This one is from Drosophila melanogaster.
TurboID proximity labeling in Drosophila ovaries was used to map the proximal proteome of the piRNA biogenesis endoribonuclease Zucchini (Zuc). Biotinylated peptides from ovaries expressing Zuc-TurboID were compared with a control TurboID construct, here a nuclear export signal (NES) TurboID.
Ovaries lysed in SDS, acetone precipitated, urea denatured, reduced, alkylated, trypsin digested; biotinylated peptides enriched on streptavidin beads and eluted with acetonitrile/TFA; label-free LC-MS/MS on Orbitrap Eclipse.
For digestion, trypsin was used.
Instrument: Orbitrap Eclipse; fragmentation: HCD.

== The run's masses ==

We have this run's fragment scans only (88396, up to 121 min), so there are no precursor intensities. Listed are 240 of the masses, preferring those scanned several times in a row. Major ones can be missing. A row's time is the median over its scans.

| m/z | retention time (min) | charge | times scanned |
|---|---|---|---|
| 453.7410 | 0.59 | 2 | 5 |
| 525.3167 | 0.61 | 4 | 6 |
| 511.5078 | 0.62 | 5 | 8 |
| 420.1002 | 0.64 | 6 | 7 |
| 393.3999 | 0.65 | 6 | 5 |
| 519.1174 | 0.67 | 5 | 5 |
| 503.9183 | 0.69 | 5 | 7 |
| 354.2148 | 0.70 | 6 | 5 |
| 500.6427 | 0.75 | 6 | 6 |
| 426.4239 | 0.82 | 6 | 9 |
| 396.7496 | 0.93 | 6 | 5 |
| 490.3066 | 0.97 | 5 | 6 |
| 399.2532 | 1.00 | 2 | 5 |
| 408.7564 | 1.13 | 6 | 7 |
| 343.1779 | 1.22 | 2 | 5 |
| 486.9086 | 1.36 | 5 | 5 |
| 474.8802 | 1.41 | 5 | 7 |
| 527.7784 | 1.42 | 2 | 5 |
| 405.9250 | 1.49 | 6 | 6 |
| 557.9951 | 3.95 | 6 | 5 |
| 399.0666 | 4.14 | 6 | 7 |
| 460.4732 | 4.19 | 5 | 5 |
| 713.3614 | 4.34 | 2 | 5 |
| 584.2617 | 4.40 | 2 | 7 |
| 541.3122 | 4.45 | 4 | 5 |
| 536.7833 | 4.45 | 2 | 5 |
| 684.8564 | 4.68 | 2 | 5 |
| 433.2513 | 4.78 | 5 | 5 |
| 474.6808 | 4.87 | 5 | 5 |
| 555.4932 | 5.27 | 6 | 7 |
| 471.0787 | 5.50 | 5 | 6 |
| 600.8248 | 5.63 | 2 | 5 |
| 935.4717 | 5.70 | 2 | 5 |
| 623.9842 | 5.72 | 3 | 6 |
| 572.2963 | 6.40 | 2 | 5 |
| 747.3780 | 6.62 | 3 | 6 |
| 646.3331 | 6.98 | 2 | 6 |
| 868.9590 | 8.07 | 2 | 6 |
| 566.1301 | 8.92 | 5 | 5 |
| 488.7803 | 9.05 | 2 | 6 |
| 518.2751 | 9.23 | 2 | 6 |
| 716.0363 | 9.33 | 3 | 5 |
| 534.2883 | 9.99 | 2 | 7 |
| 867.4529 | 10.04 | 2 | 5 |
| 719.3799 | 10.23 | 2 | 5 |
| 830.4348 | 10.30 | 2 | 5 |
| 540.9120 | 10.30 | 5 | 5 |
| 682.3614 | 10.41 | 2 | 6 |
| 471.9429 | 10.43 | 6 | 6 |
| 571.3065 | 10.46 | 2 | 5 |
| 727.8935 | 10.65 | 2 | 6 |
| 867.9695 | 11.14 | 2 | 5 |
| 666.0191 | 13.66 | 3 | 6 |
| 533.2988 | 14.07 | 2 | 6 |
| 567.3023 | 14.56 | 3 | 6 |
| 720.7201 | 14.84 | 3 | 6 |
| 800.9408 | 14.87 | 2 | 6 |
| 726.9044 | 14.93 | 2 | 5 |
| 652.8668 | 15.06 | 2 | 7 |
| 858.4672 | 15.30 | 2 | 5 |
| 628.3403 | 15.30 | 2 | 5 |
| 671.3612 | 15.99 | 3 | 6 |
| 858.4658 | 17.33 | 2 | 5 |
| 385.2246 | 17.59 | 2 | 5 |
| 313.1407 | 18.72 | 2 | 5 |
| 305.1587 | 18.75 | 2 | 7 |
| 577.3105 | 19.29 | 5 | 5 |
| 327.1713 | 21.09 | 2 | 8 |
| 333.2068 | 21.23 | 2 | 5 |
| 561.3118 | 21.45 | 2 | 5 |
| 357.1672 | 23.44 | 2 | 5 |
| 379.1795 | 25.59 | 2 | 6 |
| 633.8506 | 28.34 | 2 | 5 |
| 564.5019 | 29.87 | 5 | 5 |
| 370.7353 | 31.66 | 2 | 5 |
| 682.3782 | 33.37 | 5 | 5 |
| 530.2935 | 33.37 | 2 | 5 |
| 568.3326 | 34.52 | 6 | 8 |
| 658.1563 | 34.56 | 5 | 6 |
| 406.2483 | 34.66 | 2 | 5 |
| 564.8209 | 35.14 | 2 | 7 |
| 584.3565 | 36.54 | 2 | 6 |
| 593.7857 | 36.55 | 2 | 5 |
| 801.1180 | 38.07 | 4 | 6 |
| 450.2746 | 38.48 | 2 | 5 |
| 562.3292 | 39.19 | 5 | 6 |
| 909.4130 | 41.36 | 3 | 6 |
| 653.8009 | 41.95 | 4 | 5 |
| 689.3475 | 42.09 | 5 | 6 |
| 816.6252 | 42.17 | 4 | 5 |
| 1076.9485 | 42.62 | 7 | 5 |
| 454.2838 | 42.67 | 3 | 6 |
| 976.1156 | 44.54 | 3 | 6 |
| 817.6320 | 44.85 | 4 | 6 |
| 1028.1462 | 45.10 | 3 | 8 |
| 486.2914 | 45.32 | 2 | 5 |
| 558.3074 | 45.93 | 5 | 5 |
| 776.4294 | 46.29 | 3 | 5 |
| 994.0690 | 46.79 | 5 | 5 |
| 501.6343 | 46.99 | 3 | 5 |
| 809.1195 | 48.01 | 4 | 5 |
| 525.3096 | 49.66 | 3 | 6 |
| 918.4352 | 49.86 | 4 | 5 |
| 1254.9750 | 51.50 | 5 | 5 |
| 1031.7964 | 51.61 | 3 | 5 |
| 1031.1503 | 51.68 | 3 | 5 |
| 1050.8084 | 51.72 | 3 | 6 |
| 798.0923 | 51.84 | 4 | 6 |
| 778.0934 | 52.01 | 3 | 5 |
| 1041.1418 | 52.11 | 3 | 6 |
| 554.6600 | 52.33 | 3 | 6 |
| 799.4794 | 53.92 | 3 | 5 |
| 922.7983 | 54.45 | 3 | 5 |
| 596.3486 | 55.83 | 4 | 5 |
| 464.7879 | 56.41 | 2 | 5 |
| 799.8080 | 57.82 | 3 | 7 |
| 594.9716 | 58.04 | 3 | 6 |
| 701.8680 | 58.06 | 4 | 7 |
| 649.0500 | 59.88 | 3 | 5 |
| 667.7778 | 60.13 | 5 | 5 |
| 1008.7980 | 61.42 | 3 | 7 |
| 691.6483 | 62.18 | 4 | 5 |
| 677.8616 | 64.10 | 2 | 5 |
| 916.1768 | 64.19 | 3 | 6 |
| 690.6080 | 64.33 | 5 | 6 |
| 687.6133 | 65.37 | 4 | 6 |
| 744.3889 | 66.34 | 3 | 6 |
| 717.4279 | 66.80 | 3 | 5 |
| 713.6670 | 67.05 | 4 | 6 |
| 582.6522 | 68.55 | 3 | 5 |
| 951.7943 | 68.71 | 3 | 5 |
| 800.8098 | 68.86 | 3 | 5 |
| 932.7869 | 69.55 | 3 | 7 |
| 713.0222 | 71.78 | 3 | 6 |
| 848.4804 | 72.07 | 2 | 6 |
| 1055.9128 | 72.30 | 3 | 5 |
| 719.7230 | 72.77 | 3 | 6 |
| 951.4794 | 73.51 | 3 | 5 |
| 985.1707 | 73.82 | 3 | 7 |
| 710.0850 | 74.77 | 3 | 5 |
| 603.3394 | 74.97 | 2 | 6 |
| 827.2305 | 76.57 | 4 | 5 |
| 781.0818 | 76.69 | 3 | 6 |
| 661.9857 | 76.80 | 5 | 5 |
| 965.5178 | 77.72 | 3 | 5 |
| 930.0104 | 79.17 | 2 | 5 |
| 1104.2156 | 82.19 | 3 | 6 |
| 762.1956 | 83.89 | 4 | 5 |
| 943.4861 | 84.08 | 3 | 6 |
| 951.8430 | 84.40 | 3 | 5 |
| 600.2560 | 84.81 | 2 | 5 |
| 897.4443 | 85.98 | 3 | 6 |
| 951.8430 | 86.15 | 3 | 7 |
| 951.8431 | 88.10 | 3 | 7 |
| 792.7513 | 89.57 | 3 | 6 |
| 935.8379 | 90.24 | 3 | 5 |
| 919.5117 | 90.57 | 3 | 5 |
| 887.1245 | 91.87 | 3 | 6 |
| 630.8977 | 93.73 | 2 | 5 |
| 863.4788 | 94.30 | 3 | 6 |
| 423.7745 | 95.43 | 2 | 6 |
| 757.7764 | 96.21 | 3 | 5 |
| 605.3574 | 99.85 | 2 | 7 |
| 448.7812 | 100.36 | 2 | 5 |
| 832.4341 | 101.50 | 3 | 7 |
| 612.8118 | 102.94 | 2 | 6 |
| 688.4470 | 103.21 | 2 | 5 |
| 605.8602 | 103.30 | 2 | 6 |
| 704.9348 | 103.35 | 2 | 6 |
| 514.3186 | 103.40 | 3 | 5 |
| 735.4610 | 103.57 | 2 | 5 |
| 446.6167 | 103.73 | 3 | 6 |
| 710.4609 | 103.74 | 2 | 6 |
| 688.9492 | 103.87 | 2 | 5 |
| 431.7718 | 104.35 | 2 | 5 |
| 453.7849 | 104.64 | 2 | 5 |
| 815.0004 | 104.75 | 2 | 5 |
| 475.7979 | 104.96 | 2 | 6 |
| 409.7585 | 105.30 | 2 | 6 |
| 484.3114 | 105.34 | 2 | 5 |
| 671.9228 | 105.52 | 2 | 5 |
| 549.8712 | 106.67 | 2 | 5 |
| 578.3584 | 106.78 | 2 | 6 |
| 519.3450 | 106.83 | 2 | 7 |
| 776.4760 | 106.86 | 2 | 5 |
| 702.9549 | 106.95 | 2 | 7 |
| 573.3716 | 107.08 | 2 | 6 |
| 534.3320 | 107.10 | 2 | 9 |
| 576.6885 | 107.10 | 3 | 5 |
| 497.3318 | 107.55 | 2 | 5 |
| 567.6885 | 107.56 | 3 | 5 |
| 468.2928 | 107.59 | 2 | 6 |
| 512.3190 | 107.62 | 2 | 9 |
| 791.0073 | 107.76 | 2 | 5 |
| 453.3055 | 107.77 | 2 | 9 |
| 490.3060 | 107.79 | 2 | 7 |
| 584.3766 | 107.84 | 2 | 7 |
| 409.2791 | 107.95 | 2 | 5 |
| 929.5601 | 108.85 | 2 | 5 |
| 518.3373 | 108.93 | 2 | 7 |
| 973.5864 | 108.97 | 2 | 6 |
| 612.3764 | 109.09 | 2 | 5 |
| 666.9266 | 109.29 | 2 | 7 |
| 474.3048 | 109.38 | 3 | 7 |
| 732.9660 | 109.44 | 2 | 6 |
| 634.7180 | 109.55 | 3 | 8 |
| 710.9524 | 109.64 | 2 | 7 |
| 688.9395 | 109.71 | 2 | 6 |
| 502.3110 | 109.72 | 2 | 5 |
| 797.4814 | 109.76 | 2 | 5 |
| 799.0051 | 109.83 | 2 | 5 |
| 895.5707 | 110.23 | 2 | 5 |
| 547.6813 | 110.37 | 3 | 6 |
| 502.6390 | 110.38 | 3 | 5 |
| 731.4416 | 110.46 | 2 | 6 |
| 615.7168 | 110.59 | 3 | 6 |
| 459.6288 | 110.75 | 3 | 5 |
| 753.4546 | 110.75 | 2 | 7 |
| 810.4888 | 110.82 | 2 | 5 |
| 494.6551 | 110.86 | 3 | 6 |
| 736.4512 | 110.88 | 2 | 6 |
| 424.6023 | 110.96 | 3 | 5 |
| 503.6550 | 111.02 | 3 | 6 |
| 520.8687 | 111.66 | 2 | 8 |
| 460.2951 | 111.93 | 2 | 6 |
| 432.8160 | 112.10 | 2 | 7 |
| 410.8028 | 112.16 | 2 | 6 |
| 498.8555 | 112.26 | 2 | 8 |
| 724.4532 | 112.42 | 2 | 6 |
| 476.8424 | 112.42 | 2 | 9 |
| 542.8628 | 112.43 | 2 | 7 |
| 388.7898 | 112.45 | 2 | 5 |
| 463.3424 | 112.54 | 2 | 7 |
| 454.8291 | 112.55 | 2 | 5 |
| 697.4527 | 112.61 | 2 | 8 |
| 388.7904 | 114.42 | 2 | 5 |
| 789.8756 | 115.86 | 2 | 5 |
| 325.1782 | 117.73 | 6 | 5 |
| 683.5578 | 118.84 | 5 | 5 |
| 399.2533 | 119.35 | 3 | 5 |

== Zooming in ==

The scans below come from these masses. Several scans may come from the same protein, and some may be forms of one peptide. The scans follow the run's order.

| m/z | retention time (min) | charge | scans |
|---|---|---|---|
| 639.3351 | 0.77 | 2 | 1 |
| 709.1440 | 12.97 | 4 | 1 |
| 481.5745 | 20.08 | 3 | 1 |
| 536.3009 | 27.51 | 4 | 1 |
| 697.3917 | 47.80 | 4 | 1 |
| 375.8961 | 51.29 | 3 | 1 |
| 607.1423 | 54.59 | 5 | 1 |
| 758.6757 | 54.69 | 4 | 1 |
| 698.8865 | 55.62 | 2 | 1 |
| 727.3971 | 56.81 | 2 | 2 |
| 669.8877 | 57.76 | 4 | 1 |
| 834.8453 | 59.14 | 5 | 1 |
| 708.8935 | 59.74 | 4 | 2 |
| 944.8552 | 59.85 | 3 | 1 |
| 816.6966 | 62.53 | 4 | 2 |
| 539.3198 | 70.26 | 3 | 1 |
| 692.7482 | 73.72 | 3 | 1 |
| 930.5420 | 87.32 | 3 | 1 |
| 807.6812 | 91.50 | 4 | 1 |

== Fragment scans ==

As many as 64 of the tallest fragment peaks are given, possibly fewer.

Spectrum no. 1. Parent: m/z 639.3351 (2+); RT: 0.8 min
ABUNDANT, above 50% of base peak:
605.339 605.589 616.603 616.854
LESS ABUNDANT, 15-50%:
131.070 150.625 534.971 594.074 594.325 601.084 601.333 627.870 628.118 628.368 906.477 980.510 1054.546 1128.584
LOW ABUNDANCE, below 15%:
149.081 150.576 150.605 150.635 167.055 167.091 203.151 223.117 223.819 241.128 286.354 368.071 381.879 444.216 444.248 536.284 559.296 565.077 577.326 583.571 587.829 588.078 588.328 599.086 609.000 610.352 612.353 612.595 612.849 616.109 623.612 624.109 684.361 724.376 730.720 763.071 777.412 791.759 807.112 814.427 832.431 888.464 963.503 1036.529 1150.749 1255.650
Suggested sequence: unassigned

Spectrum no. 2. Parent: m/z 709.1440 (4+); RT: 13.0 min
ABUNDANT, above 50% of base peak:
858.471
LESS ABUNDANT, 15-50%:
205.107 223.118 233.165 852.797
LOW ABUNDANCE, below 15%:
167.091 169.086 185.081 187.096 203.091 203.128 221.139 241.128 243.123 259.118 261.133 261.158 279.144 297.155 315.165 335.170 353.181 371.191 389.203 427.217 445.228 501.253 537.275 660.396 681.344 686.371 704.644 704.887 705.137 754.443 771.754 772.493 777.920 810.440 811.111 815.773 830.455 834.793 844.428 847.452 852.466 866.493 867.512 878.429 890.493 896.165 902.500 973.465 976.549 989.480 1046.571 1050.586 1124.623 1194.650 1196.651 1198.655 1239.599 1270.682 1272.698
Suggested sequence: FIAAGRLHAKVDRVGGIVETNRPDNK, probability 90%
From: 26S proteasome non-ATPase regulatory subunit 6 (Rpn7, Q9V3G7)
Labelled peaks:
- 844.428: y7
- 973.465: y8
- 777.920: y14^2+
- 811.111: y22^3+
- 834.793: y23^3+
- 896.165: y25^3+
- 261.158: b2
- 866.493: b8
- 858.471: b24^3+
- 233.165: a2
- 704.644: parent-H2O^4+
- 704.887: parent-NH3^4+
- 705.137: parent-NH3^4+ iso1

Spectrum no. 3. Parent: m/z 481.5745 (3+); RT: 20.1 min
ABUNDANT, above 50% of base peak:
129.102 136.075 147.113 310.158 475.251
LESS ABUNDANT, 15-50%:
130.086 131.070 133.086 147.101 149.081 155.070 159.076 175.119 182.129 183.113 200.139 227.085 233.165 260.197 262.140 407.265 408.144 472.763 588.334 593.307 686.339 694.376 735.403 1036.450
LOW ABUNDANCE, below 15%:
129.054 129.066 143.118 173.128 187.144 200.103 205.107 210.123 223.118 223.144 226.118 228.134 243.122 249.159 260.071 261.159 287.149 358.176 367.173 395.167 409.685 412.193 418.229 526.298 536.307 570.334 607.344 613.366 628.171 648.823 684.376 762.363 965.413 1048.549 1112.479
Suggested sequence: AGEHK(bio)SAEFLK, probability 90%
From: Glutathione S transferase E11, isoform A (GstE11, Q7JVZ8)
Labelled peaks:
- 147.113: y1
- 260.197: y2
- 407.265: y3
- 536.307: y4
- 607.344: y5
- 694.376: y6
- 1048.549: y7
- 593.307: y8^2+
- 686.339: y10^2+
- 129.066: b2
- 395.167: b4
- 1036.450: b8
- 129.102: y1-H2O
- 130.086: y1-NH3
- 648.823: y9-H2O^2+
- 409.685: b6-H2O^2+
- 367.173: a4

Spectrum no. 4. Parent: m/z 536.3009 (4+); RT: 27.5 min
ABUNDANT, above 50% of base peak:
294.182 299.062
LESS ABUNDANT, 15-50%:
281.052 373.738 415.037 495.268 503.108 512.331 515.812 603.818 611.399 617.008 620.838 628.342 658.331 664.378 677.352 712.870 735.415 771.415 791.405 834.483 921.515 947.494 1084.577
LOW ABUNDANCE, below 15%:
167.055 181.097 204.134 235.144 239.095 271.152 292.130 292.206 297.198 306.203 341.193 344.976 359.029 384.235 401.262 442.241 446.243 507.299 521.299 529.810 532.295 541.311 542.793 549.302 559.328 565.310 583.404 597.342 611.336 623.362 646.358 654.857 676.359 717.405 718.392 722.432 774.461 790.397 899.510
Suggested sequence: NRLKVYQGVYSVAVRDFK, probability 99%
From: 26S proteasome non-ATPase regulatory subunit 6 (Rpn7, Q9V3G7)
Labelled peaks:
- 294.182: y2
- 565.310: y4
- 664.378: y5
- 735.415: y6
- 834.483: y7
- 921.515: y8
- 1084.577: y9
- 542.793: y9^2+
- 620.838: y11^2+
- 271.152: b2
- 384.235: b3
- 512.331: b4
- 611.399: b5
- 306.203: b5^2+
- 774.461: b6
- 529.810: b9^2+
- 611.336: b10^2+
- 654.857: b11^2+
- 617.008: b16^3+
- 717.405: y6-H2O
- 718.392: y6-NH3
- 676.359: y12-NH3^2+
- 297.198: b5-H2O^2+
- 521.299: b9-NH3^2+
- 583.404: a5
- 442.241: int AVRD
Likely interfering peptide: M(ox)KIGLC(cam)AFSGYKIYPGHGK/4 at m/z 536.53, with y2 204.134, y3 341.193, b4 446.243, y5 495.268, b5 559.328, y6 658.331, y7 771.415, b7 790.397, y8 899.510

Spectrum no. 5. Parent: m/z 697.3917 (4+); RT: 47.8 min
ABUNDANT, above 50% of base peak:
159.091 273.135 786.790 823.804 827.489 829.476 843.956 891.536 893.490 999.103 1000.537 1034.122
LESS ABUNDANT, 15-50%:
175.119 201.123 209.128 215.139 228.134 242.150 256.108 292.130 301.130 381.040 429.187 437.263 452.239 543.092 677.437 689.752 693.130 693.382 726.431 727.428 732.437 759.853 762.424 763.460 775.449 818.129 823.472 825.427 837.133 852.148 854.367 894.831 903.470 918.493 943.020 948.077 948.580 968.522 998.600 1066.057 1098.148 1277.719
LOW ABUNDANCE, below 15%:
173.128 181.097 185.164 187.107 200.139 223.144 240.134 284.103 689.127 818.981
Suggested sequence: NWQYQATIKQGDLLLNRIQKLSR, probability 99%
From: 26S proteasome non-ATPase regulatory subunit 6 (Rpn7, Q9V3G7)
Labelled peaks:
- 175.119: y1
- 677.437: y11^2+
- 763.460: y13^2+
- 827.489: y14^2+
- 891.536: y15^2+
- 948.077: y16^2+
- 998.600: y17^2+
- 1034.122: y18^2+
- 689.752: y18^3+
- 1098.148: y19^2+
- 732.437: y19^3+
- 786.790: y20^3+
- 829.476: y21^3+
- 301.130: b2
- 429.187: b3
- 726.431: y12-NH3^2+
- 818.981: y14-NH3^2+
- 284.103: b2-NH3
- 273.135: a2
- 693.130: parent-NH3^4+
- 173.128: int LS-CO
- 200.139: int LN-CO
- 201.123: int LS
- 215.139: int TI
- 228.134: int LN
- 242.150: int IQ
- 292.130: int QY
- 159.091: imm(W)
- 693.382: parent-NH3^4+ iso1
- 948.580: y16^2+ iso1
- 999.103: y17^2+ iso1

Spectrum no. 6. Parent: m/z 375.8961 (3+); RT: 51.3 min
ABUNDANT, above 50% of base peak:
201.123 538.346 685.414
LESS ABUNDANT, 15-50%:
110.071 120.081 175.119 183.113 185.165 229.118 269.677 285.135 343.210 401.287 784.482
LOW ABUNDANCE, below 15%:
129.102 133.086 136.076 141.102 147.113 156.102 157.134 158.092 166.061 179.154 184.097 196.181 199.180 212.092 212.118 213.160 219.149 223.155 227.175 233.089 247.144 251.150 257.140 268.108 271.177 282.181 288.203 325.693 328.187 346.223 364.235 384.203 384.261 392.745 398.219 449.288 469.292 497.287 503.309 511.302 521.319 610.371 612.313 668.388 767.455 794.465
Suggested sequence: LDIVFHLIR, probability 99%
From: 26S proteasome non-ATPase regulatory subunit 6 (Rpn7, Q9V3G7)
Labelled peaks:
- 175.119: y1
- 288.203: y2
- 401.287: y3
- 538.346: y4
- 269.677: y4^2+
- 685.414: y5
- 343.210: y5^2+
- 784.482: y6
- 392.745: y6^2+
- 449.288: y7^2+
- 229.118: b2
- 158.092: y1-NH3
- 271.177: y2-NH3
- 384.261: y3-NH3
- 521.319: y4-NH3
- 668.388: y5-NH3
- 767.455: y6-NH3
- 201.123: a2
- 185.165: int IV-CO
- 199.180: int LI-CO
- 213.160: int IV
- 219.149: int VF-CO
- 223.155: int HL-CO
- 227.175: int LI
- 247.144: int VF
- 251.150: int HL
- 257.140: int FH-CO
- 285.135: int FH
- 328.187: int DIV
- 364.235: int HLI
- 384.203: int VFH
- 398.219: int FHL
- 497.287: int IVFH
- 511.302: int FHLI
- 110.071: imm(H)
- 120.081: imm(F)

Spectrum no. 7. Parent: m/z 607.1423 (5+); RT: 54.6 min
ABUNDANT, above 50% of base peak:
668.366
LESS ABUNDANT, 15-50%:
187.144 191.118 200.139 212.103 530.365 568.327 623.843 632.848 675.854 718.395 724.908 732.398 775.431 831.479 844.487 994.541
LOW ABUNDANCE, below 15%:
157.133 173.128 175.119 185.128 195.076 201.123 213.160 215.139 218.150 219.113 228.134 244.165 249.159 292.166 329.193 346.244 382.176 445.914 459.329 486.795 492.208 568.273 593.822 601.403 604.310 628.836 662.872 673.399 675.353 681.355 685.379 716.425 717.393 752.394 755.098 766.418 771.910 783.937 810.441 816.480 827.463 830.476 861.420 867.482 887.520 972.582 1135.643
Suggested sequence: NPNLELAQTKFLLTLAEYKQDAALKAK, probability 99%
From: 26S proteasome non-ATPase regulatory subunit 6 (Rpn7, Q9V3G7)
Labelled peaks:
- 218.150: y2
- 346.244: y3
- 459.329: y4
- 530.365: y5
- 601.403: y6
- 716.425: y7
- 844.487: y8
- 972.582: y9
- 486.795: y9^2+
- 1135.643: y10
- 568.327: y10^2+
- 632.848: y11^2+
- 668.366: y12^2+
- 445.914: y12^3+
- 724.908: y13^2+
- 775.431: y14^2+
- 212.103: b2
- 568.273: b5
- 681.355: b6
- 752.394: b7
- 628.836: b11^2+
- 685.379: b12^2+
- 200.139: y2-H2O
- 201.123: y2-NH3
- 827.463: y8-NH3
- 623.843: y11-H2O^2+
- 195.076: b2-NH3
- 157.133: int LA-CO
- 185.128: int LA
- 187.144: int LT-CO
- 215.139: int LT
- 228.134: int NL
- 292.166: int YK
Likely interfering peptide: AFYILSSWPK/2 at m/z 606.33, with b2 219.113, y2 244.165, b3 382.176, y5 604.310, y6 717.393, y7 830.476

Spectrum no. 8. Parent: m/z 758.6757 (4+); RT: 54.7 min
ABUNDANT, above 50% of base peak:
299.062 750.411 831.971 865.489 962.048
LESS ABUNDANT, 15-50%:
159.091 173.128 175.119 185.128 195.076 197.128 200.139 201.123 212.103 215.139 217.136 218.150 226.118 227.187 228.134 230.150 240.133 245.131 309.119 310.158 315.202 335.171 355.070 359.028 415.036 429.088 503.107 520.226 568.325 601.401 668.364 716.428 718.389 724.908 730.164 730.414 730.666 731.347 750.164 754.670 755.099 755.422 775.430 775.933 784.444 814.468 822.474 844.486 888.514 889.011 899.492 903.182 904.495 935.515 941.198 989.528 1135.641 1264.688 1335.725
The same neutral mass as scan 7, in a different charge state and at about the same time. Shared peaks include that scan's y6, y7, y8, y10, y10^2+, y12^2+, y13^2+ and y14^2+.
Suggested sequence: NPNLELAQTKFLLTLAEYKQDAALKAK, probability 99%
From: 26S proteasome non-ATPase regulatory subunit 6 (Rpn7, Q9V3G7)
Labelled peaks:
- 218.150: y2
- 601.401: y6
- 716.428: y7
- 844.486: y8
- 1135.641: y10
- 568.325: y10^2+
- 1264.688: y11
- 1335.725: y12
- 668.364: y12^2+
- 724.908: y13^2+
- 775.430: y14^2+
- 831.971: y15^2+
- 888.514: y16^2+
- 962.048: y17^2+
- 784.444: y21^3+
- 730.164: y26^4+
- 212.103: b2
- 200.139: y2-H2O
- 201.123: y2-NH3
- 195.076: b2-NH3
- 309.119: b3-NH3
- 730.414: y26^4+ iso1
- 730.666: y26^4+ iso2
- 775.933: y14^2+ iso1
- 889.011: y16^2+ iso1

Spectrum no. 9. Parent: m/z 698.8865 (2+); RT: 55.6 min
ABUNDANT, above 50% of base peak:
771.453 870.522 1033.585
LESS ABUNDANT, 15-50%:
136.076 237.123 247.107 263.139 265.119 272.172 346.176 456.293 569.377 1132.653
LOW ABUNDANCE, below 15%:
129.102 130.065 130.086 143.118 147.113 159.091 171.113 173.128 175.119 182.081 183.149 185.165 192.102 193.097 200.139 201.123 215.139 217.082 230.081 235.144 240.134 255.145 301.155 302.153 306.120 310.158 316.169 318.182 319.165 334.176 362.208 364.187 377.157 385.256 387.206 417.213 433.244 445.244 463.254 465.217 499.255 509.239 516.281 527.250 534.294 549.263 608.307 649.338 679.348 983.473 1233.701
Suggested sequence: YTVYVAMIALPR, probability 99%
From: 26S proteasome non-ATPase regulatory subunit 6 (Rpn7, Q9V3G7)
Labelled peaks:
- 175.119: y1
- 272.172: y2
- 385.256: y3
- 456.293: y4
- 569.377: y5
- 771.453: y7
- 870.522: y8
- 1033.585: y9
- 1132.653: y10
- 1233.701: y11
- 265.119: b2
- 364.187: b3
- 527.250: b4
- 255.145: y2-NH3
- 247.107: b2-H2O
- 346.176: b3-H2O
- 509.239: b4-H2O
- 608.307: b5-H2O
- 679.348: b6-H2O
- 237.123: a2
- 499.255: a4
- 143.118: int VA-CO
- 171.113: int VA
- 173.128: int TV-CO
- 201.123: int TV
- 235.144: int VY-CO
- 263.139: int VY
- 302.153: int VAM
- 316.169: int AMI
- 334.176: int YVA
- 362.208: int VYV
- 387.206: int AMIA
- 433.244: int VYVA
- 463.254: int TVYV
- 465.217: int YVAM
- 136.076: imm(Y)

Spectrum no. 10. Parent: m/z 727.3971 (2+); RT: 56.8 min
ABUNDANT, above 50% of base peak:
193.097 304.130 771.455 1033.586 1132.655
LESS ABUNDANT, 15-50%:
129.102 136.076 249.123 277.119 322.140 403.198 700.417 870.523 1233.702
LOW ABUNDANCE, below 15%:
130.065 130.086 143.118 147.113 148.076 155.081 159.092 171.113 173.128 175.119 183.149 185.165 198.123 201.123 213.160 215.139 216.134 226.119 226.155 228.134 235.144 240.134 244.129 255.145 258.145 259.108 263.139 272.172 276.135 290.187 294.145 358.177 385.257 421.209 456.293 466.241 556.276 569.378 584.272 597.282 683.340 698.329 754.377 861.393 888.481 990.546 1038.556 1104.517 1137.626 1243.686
Against scan 9, this peptide measures about 57.02 Da heavier. Recurring here: that scan's y3, y4, y5, y7, y8, y9, y10 and y11. Moved by the same mass: that scan's b2 to 322.140, b3 to 421.209, b4 to 584.272.
Suggested sequence: (cam)-YTVYVAMIALPR, probability 85%; else something unlisted, probability 15%
From: 26S proteasome non-ATPase regulatory subunit 6 (Rpn7, Q9V3G7)
Labelled peaks:
- 175.119: y1
- 272.172: y2
- 385.257: y3
- 456.293: y4
- 569.378: y5
- 700.417: y6
- 771.455: y7
- 870.523: y8
- 1033.586: y9
- 1132.655: y10
- 1233.702: y11
- 322.140: b2
- 421.209: b3
- 584.272: b4
- 683.340: b5
- 754.377: b6
- 255.145: y2-NH3
- 304.130: b2-H2O
- 403.198: b3-H2O
- 193.097: a1
- 294.145: a2
- 556.276: a4
- 143.118: int VA-CO
- 171.113: int VA
- 173.128: int TV-CO
- 201.123: int TV
- 235.144: int VY-CO
- 263.139: int VY
- 136.076: imm(Y)

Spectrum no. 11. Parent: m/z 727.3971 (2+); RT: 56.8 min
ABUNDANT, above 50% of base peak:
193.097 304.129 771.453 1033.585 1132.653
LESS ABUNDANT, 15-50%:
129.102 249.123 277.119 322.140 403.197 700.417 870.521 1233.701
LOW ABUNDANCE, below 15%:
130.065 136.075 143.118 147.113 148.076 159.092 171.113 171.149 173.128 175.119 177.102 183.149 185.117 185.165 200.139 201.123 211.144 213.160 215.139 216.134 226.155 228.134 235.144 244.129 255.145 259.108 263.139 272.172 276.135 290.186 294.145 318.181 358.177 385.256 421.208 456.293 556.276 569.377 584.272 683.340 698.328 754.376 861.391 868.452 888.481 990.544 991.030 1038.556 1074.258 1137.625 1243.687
The same precursor as scan 10 and at about the same time. The peaks in common include scan 10's y4, y5, y6, y7, y8, y9, y10 and y11.
Suggested sequence: (cam)-YTVYVAMIALPR, probability 85%; else something unlisted, probability 15%
From: 26S proteasome non-ATPase regulatory subunit 6 (Rpn7, Q9V3G7)
Labelled peaks:
- 175.119: y1
- 272.172: y2
- 385.256: y3
- 456.293: y4
- 569.377: y5
- 700.417: y6
- 771.453: y7
- 870.521: y8
- 1033.585: y9
- 1132.653: y10
- 1233.701: y11
- 322.140: b2
- 421.208: b3
- 584.272: b4
- 683.340: b5
- 754.376: b6
- 255.145: y2-NH3
- 304.129: b2-H2O
- 403.197: b3-H2O
- 193.097: a1
- 294.145: a2
- 556.276: a4
- 143.118: int VA-CO
- 171.113: int VA
- 173.128: int TV-CO
- 183.149: int LP-CO
- 201.123: int TV
- 211.144: int LP
- 235.144: int VY-CO
- 263.139: int VY
- 136.075: imm(Y)

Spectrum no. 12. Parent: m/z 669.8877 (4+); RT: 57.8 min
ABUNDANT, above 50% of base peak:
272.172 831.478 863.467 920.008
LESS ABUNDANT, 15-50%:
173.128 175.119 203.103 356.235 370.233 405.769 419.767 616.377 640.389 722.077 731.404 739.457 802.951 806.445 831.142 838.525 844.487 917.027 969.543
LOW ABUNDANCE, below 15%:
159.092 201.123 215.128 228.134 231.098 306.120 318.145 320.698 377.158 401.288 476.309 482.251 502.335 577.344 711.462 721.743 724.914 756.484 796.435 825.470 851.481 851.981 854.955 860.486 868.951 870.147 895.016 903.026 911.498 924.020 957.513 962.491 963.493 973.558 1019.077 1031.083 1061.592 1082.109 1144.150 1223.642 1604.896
Suggested sequence: GKGRIQVVLNYARYTLLDNTLLR, probability 99%
From: GH17980p (Dmel\CG3397, Q9VGF1)
Labelled peaks:
- 175.119: y1
- 401.288: y3
- 502.335: y4
- 616.377: y5
- 731.404: y6
- 844.487: y7
- 724.914: y12^2+
- 806.445: y13^2+
- 863.467: y14^2+
- 920.008: y15^2+
- 969.543: y16^2+
- 1019.077: y17^2+
- 831.142: y21^3+
- 640.389: b6
- 320.698: b6^2+
- 739.457: b7
- 370.233: b7^2+
- 838.525: b8
- 419.767: b8^2+
- 476.309: b9^2+
- 860.486: b15^2+
- 917.027: b16^2+
- 1031.083: b18^2+
- 854.955: y14-NH3^2+
- 911.498: y15-NH3^2+
- 851.481: b15-H2O^2+
- 711.462: a7
- 228.134: int QV
- 831.478: y21^3+ iso1
- 851.981: b15-H2O^2+ iso1

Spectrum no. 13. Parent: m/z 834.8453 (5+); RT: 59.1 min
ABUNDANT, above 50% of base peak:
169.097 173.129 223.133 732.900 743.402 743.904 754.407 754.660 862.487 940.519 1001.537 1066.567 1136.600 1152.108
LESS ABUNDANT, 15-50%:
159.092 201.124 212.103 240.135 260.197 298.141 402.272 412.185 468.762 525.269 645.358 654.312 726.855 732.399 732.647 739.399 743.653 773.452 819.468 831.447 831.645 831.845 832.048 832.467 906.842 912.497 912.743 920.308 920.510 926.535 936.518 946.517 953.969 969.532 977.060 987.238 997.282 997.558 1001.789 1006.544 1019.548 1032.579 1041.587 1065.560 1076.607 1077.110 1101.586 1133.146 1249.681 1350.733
Suggested sequence: PAENLEEQGLEKNPNLELAQTKFLLTLAEYKQDAALK, probability 98%
From: 26S proteasome non-ATPase regulatory subunit 6 (Rpn7, Q9V3G7)
Labelled peaks:
- 260.197: y2
- 402.272: y4
- 645.358: y6
- 773.452: y7
- 936.518: y8
- 468.762: y8^2+
- 1065.560: y9
- 1136.600: y10
- 1249.681: y11
- 1350.733: y12
- 862.487: y15^2+
- 926.535: y16^2+
- 977.060: y17^2+
- 1076.607: y19^2+
- 1133.146: y20^2+
- 906.842: y24^3+
- 169.097: b2
- 298.141: b3
- 412.185: b4
- 525.269: b5
- 654.312: b6
- 726.855: b13^2+
- 1032.579: y18-NH3^2+
- 831.447: parent-NH3^5+
- 831.645: parent-NH3^5+ iso1
- 831.845: parent-NH3^5+ iso2
- 832.048: parent-NH3^5+ iso3
- 1066.567: y9 iso1
- 1077.110: y19^2+ iso1

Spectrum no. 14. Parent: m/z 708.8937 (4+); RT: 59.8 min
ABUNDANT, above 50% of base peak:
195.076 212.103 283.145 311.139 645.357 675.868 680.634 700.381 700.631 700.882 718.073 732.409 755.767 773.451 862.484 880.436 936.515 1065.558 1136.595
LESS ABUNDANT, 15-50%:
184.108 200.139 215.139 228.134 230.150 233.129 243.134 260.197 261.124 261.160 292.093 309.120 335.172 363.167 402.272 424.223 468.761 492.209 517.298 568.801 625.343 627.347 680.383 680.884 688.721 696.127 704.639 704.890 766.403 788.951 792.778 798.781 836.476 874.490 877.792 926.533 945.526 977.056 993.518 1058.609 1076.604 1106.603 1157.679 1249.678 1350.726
Compared with scan 8, the neutral mass is about 199.13 Da lighter. Recurring here: scan 8's b2. Shifted by that mass, divided by the ion's charge: scan 8's y6 to 402.272 (y4 here), y7 to 517.298 (y5 here), y8 to 645.357 (y6 here), y10 to 936.515 (y8 here), y10^2+ to 468.761 (y8^2+ here).
Suggested sequence: NPNLELAQTKFLLTLAEYKQDAALK, probability 99%
From: 26S proteasome non-ATPase regulatory subunit 6 (Rpn7, Q9V3G7)
Labelled peaks:
- 260.197: y2
- 402.272: y4
- 517.298: y5
- 645.357: y6
- 773.451: y7
- 936.515: y8
- 468.761: y8^2+
- 1065.558: y9
- 1136.595: y10
- 568.801: y10^2+
- 1249.678: y11
- 625.343: y11^2+
- 1350.726: y12
- 675.868: y12^2+
- 732.409: y13^2+
- 788.951: y14^2+
- 862.484: y15^2+
- 926.533: y16^2+
- 977.056: y17^2+
- 1076.604: y19^2+
- 718.073: y19^3+
- 755.767: y20^3+
- 798.781: y21^3+
- 836.476: y22^3+
- 874.490: y23^3+
- 680.383: y24^4+
- 212.103: b2
- 627.347: y6-H2O
- 195.076: b2-NH3
- 309.120: b3-NH3
- 184.108: a2
- 704.639: parent-NH3^4+
- 200.139: int NL-CO
- 215.139: int LT
- 228.134: int NL
- 230.150: int TK
- 243.134: int LE
- 261.160: int FL
- 680.634: y24^4+ iso1
- 680.884: y24^4+ iso2
- 704.890: parent-NH3^4+ iso1
Likely interfering peptide: YFLINFC(cam)QAIK/2 at m/z 708.87, with b2 311.139, b3 424.223, y7 880.436, y8 993.518, y9 1106.603

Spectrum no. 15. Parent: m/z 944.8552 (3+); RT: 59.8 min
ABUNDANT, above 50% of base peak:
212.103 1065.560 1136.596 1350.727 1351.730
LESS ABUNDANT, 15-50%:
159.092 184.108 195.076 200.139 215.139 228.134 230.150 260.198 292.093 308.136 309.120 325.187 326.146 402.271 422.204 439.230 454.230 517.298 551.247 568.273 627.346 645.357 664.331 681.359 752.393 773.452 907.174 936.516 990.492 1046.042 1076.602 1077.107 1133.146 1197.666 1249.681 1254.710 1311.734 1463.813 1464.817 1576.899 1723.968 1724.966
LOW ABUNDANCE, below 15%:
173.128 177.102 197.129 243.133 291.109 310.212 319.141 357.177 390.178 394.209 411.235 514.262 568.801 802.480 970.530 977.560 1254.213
Same neutral mass as scan 14, in a different charge state and at about the same time. Shared peaks include scan 14's y7, y8, y9, y10, y10^2+, y11, y12 and y19^2+.
Suggested sequence: NPNLELAQTKFLLTLAEYKQDAALK, probability 99%
From: 26S proteasome non-ATPase regulatory subunit 6 (Rpn7, Q9V3G7)
Labelled peaks:
- 260.198: y2
- 402.271: y4
- 517.298: y5
- 645.357: y6
- 773.452: y7
- 936.516: y8
- 1065.560: y9
- 1136.596: y10
- 568.801: y10^2+
- 1249.681: y11
- 1350.727: y12
- 1463.813: y13
- 1576.899: y14
- 1723.968: y15
- 1076.602: y19^2+
- 1133.146: y20^2+
- 1197.666: y21^2+
- 1254.213: y22^2+
- 212.103: b2
- 326.146: b3
- 439.230: b4
- 568.273: b5
- 681.359: b6
- 752.393: b7
- 627.346: y6-H2O
- 195.076: b2-NH3
- 308.136: b3-H2O
- 309.120: b3-NH3
- 422.204: b4-NH3
- 551.247: b5-NH3
- 664.331: b6-NH3
- 1351.730: b12-H2O
- 1464.817: b13-H2O
- 184.108: a2
- 411.235: a4
- 197.129: int LT-H2O
- 200.139: int NL-CO
- 215.139: int LT
- 228.134: int NL
- 230.150: int TK
- 243.133: int LE
- 325.187: int PNL
- 357.177: int NLE
- 454.230: int PNLE
- 1077.107: y19^2+ iso1
- 1254.710: y22^2+ iso1
- 1724.966: y15 iso1

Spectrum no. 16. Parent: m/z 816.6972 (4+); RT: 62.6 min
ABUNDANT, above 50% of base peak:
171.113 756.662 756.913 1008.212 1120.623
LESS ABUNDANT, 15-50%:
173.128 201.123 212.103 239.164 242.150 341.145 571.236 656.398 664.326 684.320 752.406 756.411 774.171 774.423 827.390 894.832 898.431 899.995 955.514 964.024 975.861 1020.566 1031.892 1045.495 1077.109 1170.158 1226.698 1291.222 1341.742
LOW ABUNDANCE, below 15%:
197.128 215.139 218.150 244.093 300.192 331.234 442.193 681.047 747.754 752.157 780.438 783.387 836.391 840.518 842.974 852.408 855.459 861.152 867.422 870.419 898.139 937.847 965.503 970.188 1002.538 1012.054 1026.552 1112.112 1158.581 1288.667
Suggested sequence: VAAPNETEIVSILQNTC(cam)KREGLALPVELAK, probability 99%
From: Replication factor C subunit 3 (RfC38, Q7KLW6)
Labelled peaks:
- 218.150: y2
- 331.234: y3
- 656.398: y6
- 840.518: y8
- 842.974: y15^2+
- 899.995: y16^2+
- 964.024: y17^2+
- 1020.566: y18^2+
- 1077.109: y19^2+
- 1120.623: y20^2+
- 1170.158: y21^2+
- 780.438: y21^3+
- 1226.698: y22^2+
- 1291.222: y23^2+
- 861.152: y23^3+
- 1341.742: y24^2+
- 894.832: y24^3+
- 937.847: y25^3+
- 975.861: y26^3+
- 1008.212: y27^3+
- 756.411: y27^4+
- 1031.892: y28^3+
- 774.171: y28^4+
- 171.113: b2
- 242.150: b3
- 201.123: y2-NH3
- 955.514: y17-NH3^2+
- 1012.054: y18-NH3^2+
- 1112.112: y20-NH3^2+
- 197.128: int PV
- 212.103: int PN
- 244.093: int NE
- 341.145: int PNE
- 442.193: int PNET
- 571.236: int PNETE
- 684.320: int PNETEI
- 756.662: y27^4+ iso1
- 756.913: y27^4+ iso2
- 774.423: y28^4+ iso1
Likely interfering peptide: SIVTDVLAGYNGTIFAYGQTSSGK/3 at m/z 817.08, with b3 300.192, y7 664.326, y8 827.390, y9 898.431, y10 1045.495, y11 1158.581

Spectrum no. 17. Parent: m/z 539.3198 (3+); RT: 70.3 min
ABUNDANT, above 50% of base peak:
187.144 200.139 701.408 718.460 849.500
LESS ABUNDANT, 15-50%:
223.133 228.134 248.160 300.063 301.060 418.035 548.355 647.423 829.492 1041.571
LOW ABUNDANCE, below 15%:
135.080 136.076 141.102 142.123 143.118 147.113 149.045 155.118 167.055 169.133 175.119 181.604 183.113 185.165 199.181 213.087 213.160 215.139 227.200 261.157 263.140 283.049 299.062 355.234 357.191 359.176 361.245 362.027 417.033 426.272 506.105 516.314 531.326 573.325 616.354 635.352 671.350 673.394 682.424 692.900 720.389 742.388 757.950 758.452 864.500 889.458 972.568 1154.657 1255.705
Suggested sequence: TIGLLRELFPDITK, probability 99%
From: Uncharacterized protein, isoform B (CG18512, Q9W2Z7)
Labelled peaks:
- 147.113: y1
- 248.160: y2
- 361.245: y3
- 573.325: y5
- 720.389: y6
- 616.354: y10^2+
- 701.408: y12^2+
- 757.950: y13^2+
- 215.139: b2
- 1255.705: b11
- 692.900: y12-NH3^2+
- 187.144: a2
- 758.452: y13^2+ iso1
Likely interfering peptide: NLMAVFLLR/2 at m/z 538.82, with y1 175.119, b2 228.134, b3 359.176, y4 548.355, y5 647.423, y6 718.460, y7 849.500

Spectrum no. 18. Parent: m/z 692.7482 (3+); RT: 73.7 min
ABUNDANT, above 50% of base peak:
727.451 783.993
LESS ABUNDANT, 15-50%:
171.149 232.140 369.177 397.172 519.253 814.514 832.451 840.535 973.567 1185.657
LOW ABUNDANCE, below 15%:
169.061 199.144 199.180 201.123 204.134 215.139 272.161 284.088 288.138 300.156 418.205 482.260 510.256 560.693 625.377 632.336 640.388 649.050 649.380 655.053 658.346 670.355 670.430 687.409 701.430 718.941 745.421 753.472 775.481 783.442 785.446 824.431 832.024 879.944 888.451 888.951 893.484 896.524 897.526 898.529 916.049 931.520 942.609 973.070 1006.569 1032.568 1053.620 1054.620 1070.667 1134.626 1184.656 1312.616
Suggested sequence: (pyro)-QGDLLLNRIQKLSRVINI, probability 99%
From: 26S proteasome non-ATPase regulatory subunit 6 (Rpn7, Q9V3G7)
Labelled peaks:
- 701.430: y6
- 814.514: y7
- 942.609: y8
- 1070.667: y9
- 670.430: y11^2+
- 727.451: y12^2+
- 783.993: y13^2+
- 840.535: y14^2+
- 169.061: b2
- 284.088: b3
- 397.172: b4
- 510.256: b5
- 893.484: b8
- 1006.569: b9
- 1134.626: b10
- 916.049: b16^2+
- 973.070: b17^2+
- 718.941: y12-NH3^2+
- 775.481: y13-NH3^2+
- 832.024: y14-NH3^2+
- 369.177: a4
- 482.260: a5
- 201.123: int LS
- 973.567: b17^2+ iso1

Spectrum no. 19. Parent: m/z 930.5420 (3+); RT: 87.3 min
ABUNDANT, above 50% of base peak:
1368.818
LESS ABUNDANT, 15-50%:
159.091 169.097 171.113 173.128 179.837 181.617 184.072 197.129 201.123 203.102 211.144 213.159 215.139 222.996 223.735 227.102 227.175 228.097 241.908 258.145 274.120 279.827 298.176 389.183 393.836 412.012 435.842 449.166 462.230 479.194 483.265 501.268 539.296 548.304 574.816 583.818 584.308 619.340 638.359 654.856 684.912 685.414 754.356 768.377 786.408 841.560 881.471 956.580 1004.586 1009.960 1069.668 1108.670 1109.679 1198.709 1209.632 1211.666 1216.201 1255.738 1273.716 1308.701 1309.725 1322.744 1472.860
Suggested sequence: SPPC(cam)RAVLLTAAALGLELDLRLVNVK, probability 90%
From: Glutathione S transferase E11, isoform A (GstE11, Q7JVZ8)
Labelled peaks:
- 841.560: y7
- 956.580: y8
- 1069.668: y9
- 1198.709: y10
- 1368.818: y12
- 684.912: y12^2+
- 768.377: b7
- 881.471: b8
- 548.304: b10^2+
- 583.818: b11^2+
- 619.340: b12^2+
- 1308.701: b13
- 654.856: b13^2+
- 539.296: b10-H2O^2+
- 574.816: b11-H2O^2+
- 685.414: y12^2+ iso1

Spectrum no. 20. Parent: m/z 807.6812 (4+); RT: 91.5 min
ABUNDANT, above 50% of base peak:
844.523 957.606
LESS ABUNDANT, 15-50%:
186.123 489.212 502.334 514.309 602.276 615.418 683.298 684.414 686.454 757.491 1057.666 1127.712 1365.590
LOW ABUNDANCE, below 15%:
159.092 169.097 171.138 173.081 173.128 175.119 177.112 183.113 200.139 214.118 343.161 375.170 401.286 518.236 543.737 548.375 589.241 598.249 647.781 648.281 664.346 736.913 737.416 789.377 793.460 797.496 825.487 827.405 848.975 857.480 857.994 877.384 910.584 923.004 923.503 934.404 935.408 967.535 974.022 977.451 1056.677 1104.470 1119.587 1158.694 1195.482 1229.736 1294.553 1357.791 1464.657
Suggested sequence: NVELGKLAMYYTMQLDGAATFLIGIPNRK, probability 99%
From: GH17980p (Dmel\CG3397, Q9VGF1)
Labelled peaks:
- 514.309: y4
- 684.414: y6
- 797.496: y7
- 910.584: y8
- 1158.694: y10
- 1229.736: y11
- 1357.791: y13
- 736.913: y14^2+
- 793.460: y15^2+
- 857.480: y16^2+
- 923.004: y17^2+
- 214.118: b2
- 343.161: b3
- 825.487: b8
- 1119.587: b10
- 848.975: y16-NH3^2+
- 737.416: b7-NH3
- 186.123: a2
- 923.503: y17^2+ iso1
Likely interfering peptide: VSGMNPGYGATC(cam)VAVLSAALTILR/3 at m/z 807.76, with y1 175.119, b4 375.170, y3 401.286, b5 489.212, y4 502.334, y5 615.418, y6 686.454, y7 757.491, y8 844.523, b10 934.404, y9 957.606, y10 1056.677, y11 1127.712, b12 1195.482, b13 1294.553, b14 1365.590, b15 1464.657

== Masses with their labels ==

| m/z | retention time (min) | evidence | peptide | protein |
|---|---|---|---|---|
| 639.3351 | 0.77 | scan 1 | no label | - |
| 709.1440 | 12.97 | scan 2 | FIAAGRLHAKVDRVGGIVETNRPDNK | Rpn7 |
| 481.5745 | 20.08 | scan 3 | AGEHK(bio)SAEFLK | GstE11 |
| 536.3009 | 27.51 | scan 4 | NRLKVYQGVYSVAVRDFK | Rpn7 |
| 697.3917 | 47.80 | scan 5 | NWQYQATIKQGDLLLNRIQKLSR | Rpn7 |
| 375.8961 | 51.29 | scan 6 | LDIVFHLIR | Rpn7 |
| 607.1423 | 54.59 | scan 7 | NPNLELAQTKFLLTLAEYKQDAALKAK | Rpn7 |
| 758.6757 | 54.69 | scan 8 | NPNLELAQTKFLLTLAEYKQDAALKAK | Rpn7 |
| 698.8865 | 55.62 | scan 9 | YTVYVAMIALPR | Rpn7 |
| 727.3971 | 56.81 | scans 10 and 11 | (cam)-YTVYVAMIALPR | Rpn7 |
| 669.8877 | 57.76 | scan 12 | GKGRIQVVLNYARYTLLDNTLLR | GH17980p (Q9VGF1) |
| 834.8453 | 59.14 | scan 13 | PAENLEEQGLEKNPNLELAQTKFLLTLAEYKQDAALK | Rpn7 |
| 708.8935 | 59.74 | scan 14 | NPNLELAQTKFLLTLAEYKQDAALK | Rpn7 |
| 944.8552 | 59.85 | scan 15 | NPNLELAQTKFLLTLAEYKQDAALK | Rpn7 |
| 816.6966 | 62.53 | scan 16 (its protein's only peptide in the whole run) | VAAPNETEIVSILQNTC(cam)KREGLALPVELAK | RfC38 (rests on one peptide) |
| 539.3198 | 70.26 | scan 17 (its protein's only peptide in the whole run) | TIGLLRELFPDITK | Uncharacterized protein, isoform B (Q9W2Z7) (rests on one peptide) |
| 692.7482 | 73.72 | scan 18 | (pyro)-QGDLLLNRIQKLSRVINI | Rpn7 |
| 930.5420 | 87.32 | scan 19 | SPPC(cam)RAVLLTAAALGLELDLRLVNVK | GstE11 |
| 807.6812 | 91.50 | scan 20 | NVELGKLAMYYTMQLDGAATFLIGIPNRK | GH17980p (Q9VGF1) |

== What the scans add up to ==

- Scans 2, 4, 5, 6, 7, 8, 9, 10, 11, 13, 14, 15 and 18: 9 peptides of 26S proteasome non-ATPase regulatory subunit 6 (Rpn7, Q9V3G7). These scans cover residues 2-40, 138-146, 178-195, 222-233 and 337-389 of its 389 residues.
- Scans 3 and 19: 2 peptides of Glutathione S transferase E11, isoform A (GstE11, Q7JVZ8). These scans cover residues 13-49 of its 225 residues.
- Scans 12 and 20: 2 peptides of GH17980p (Dmel\CG3397, Q9VGF1). These scans cover residues 193-215 and 268-296 of its 342 residues.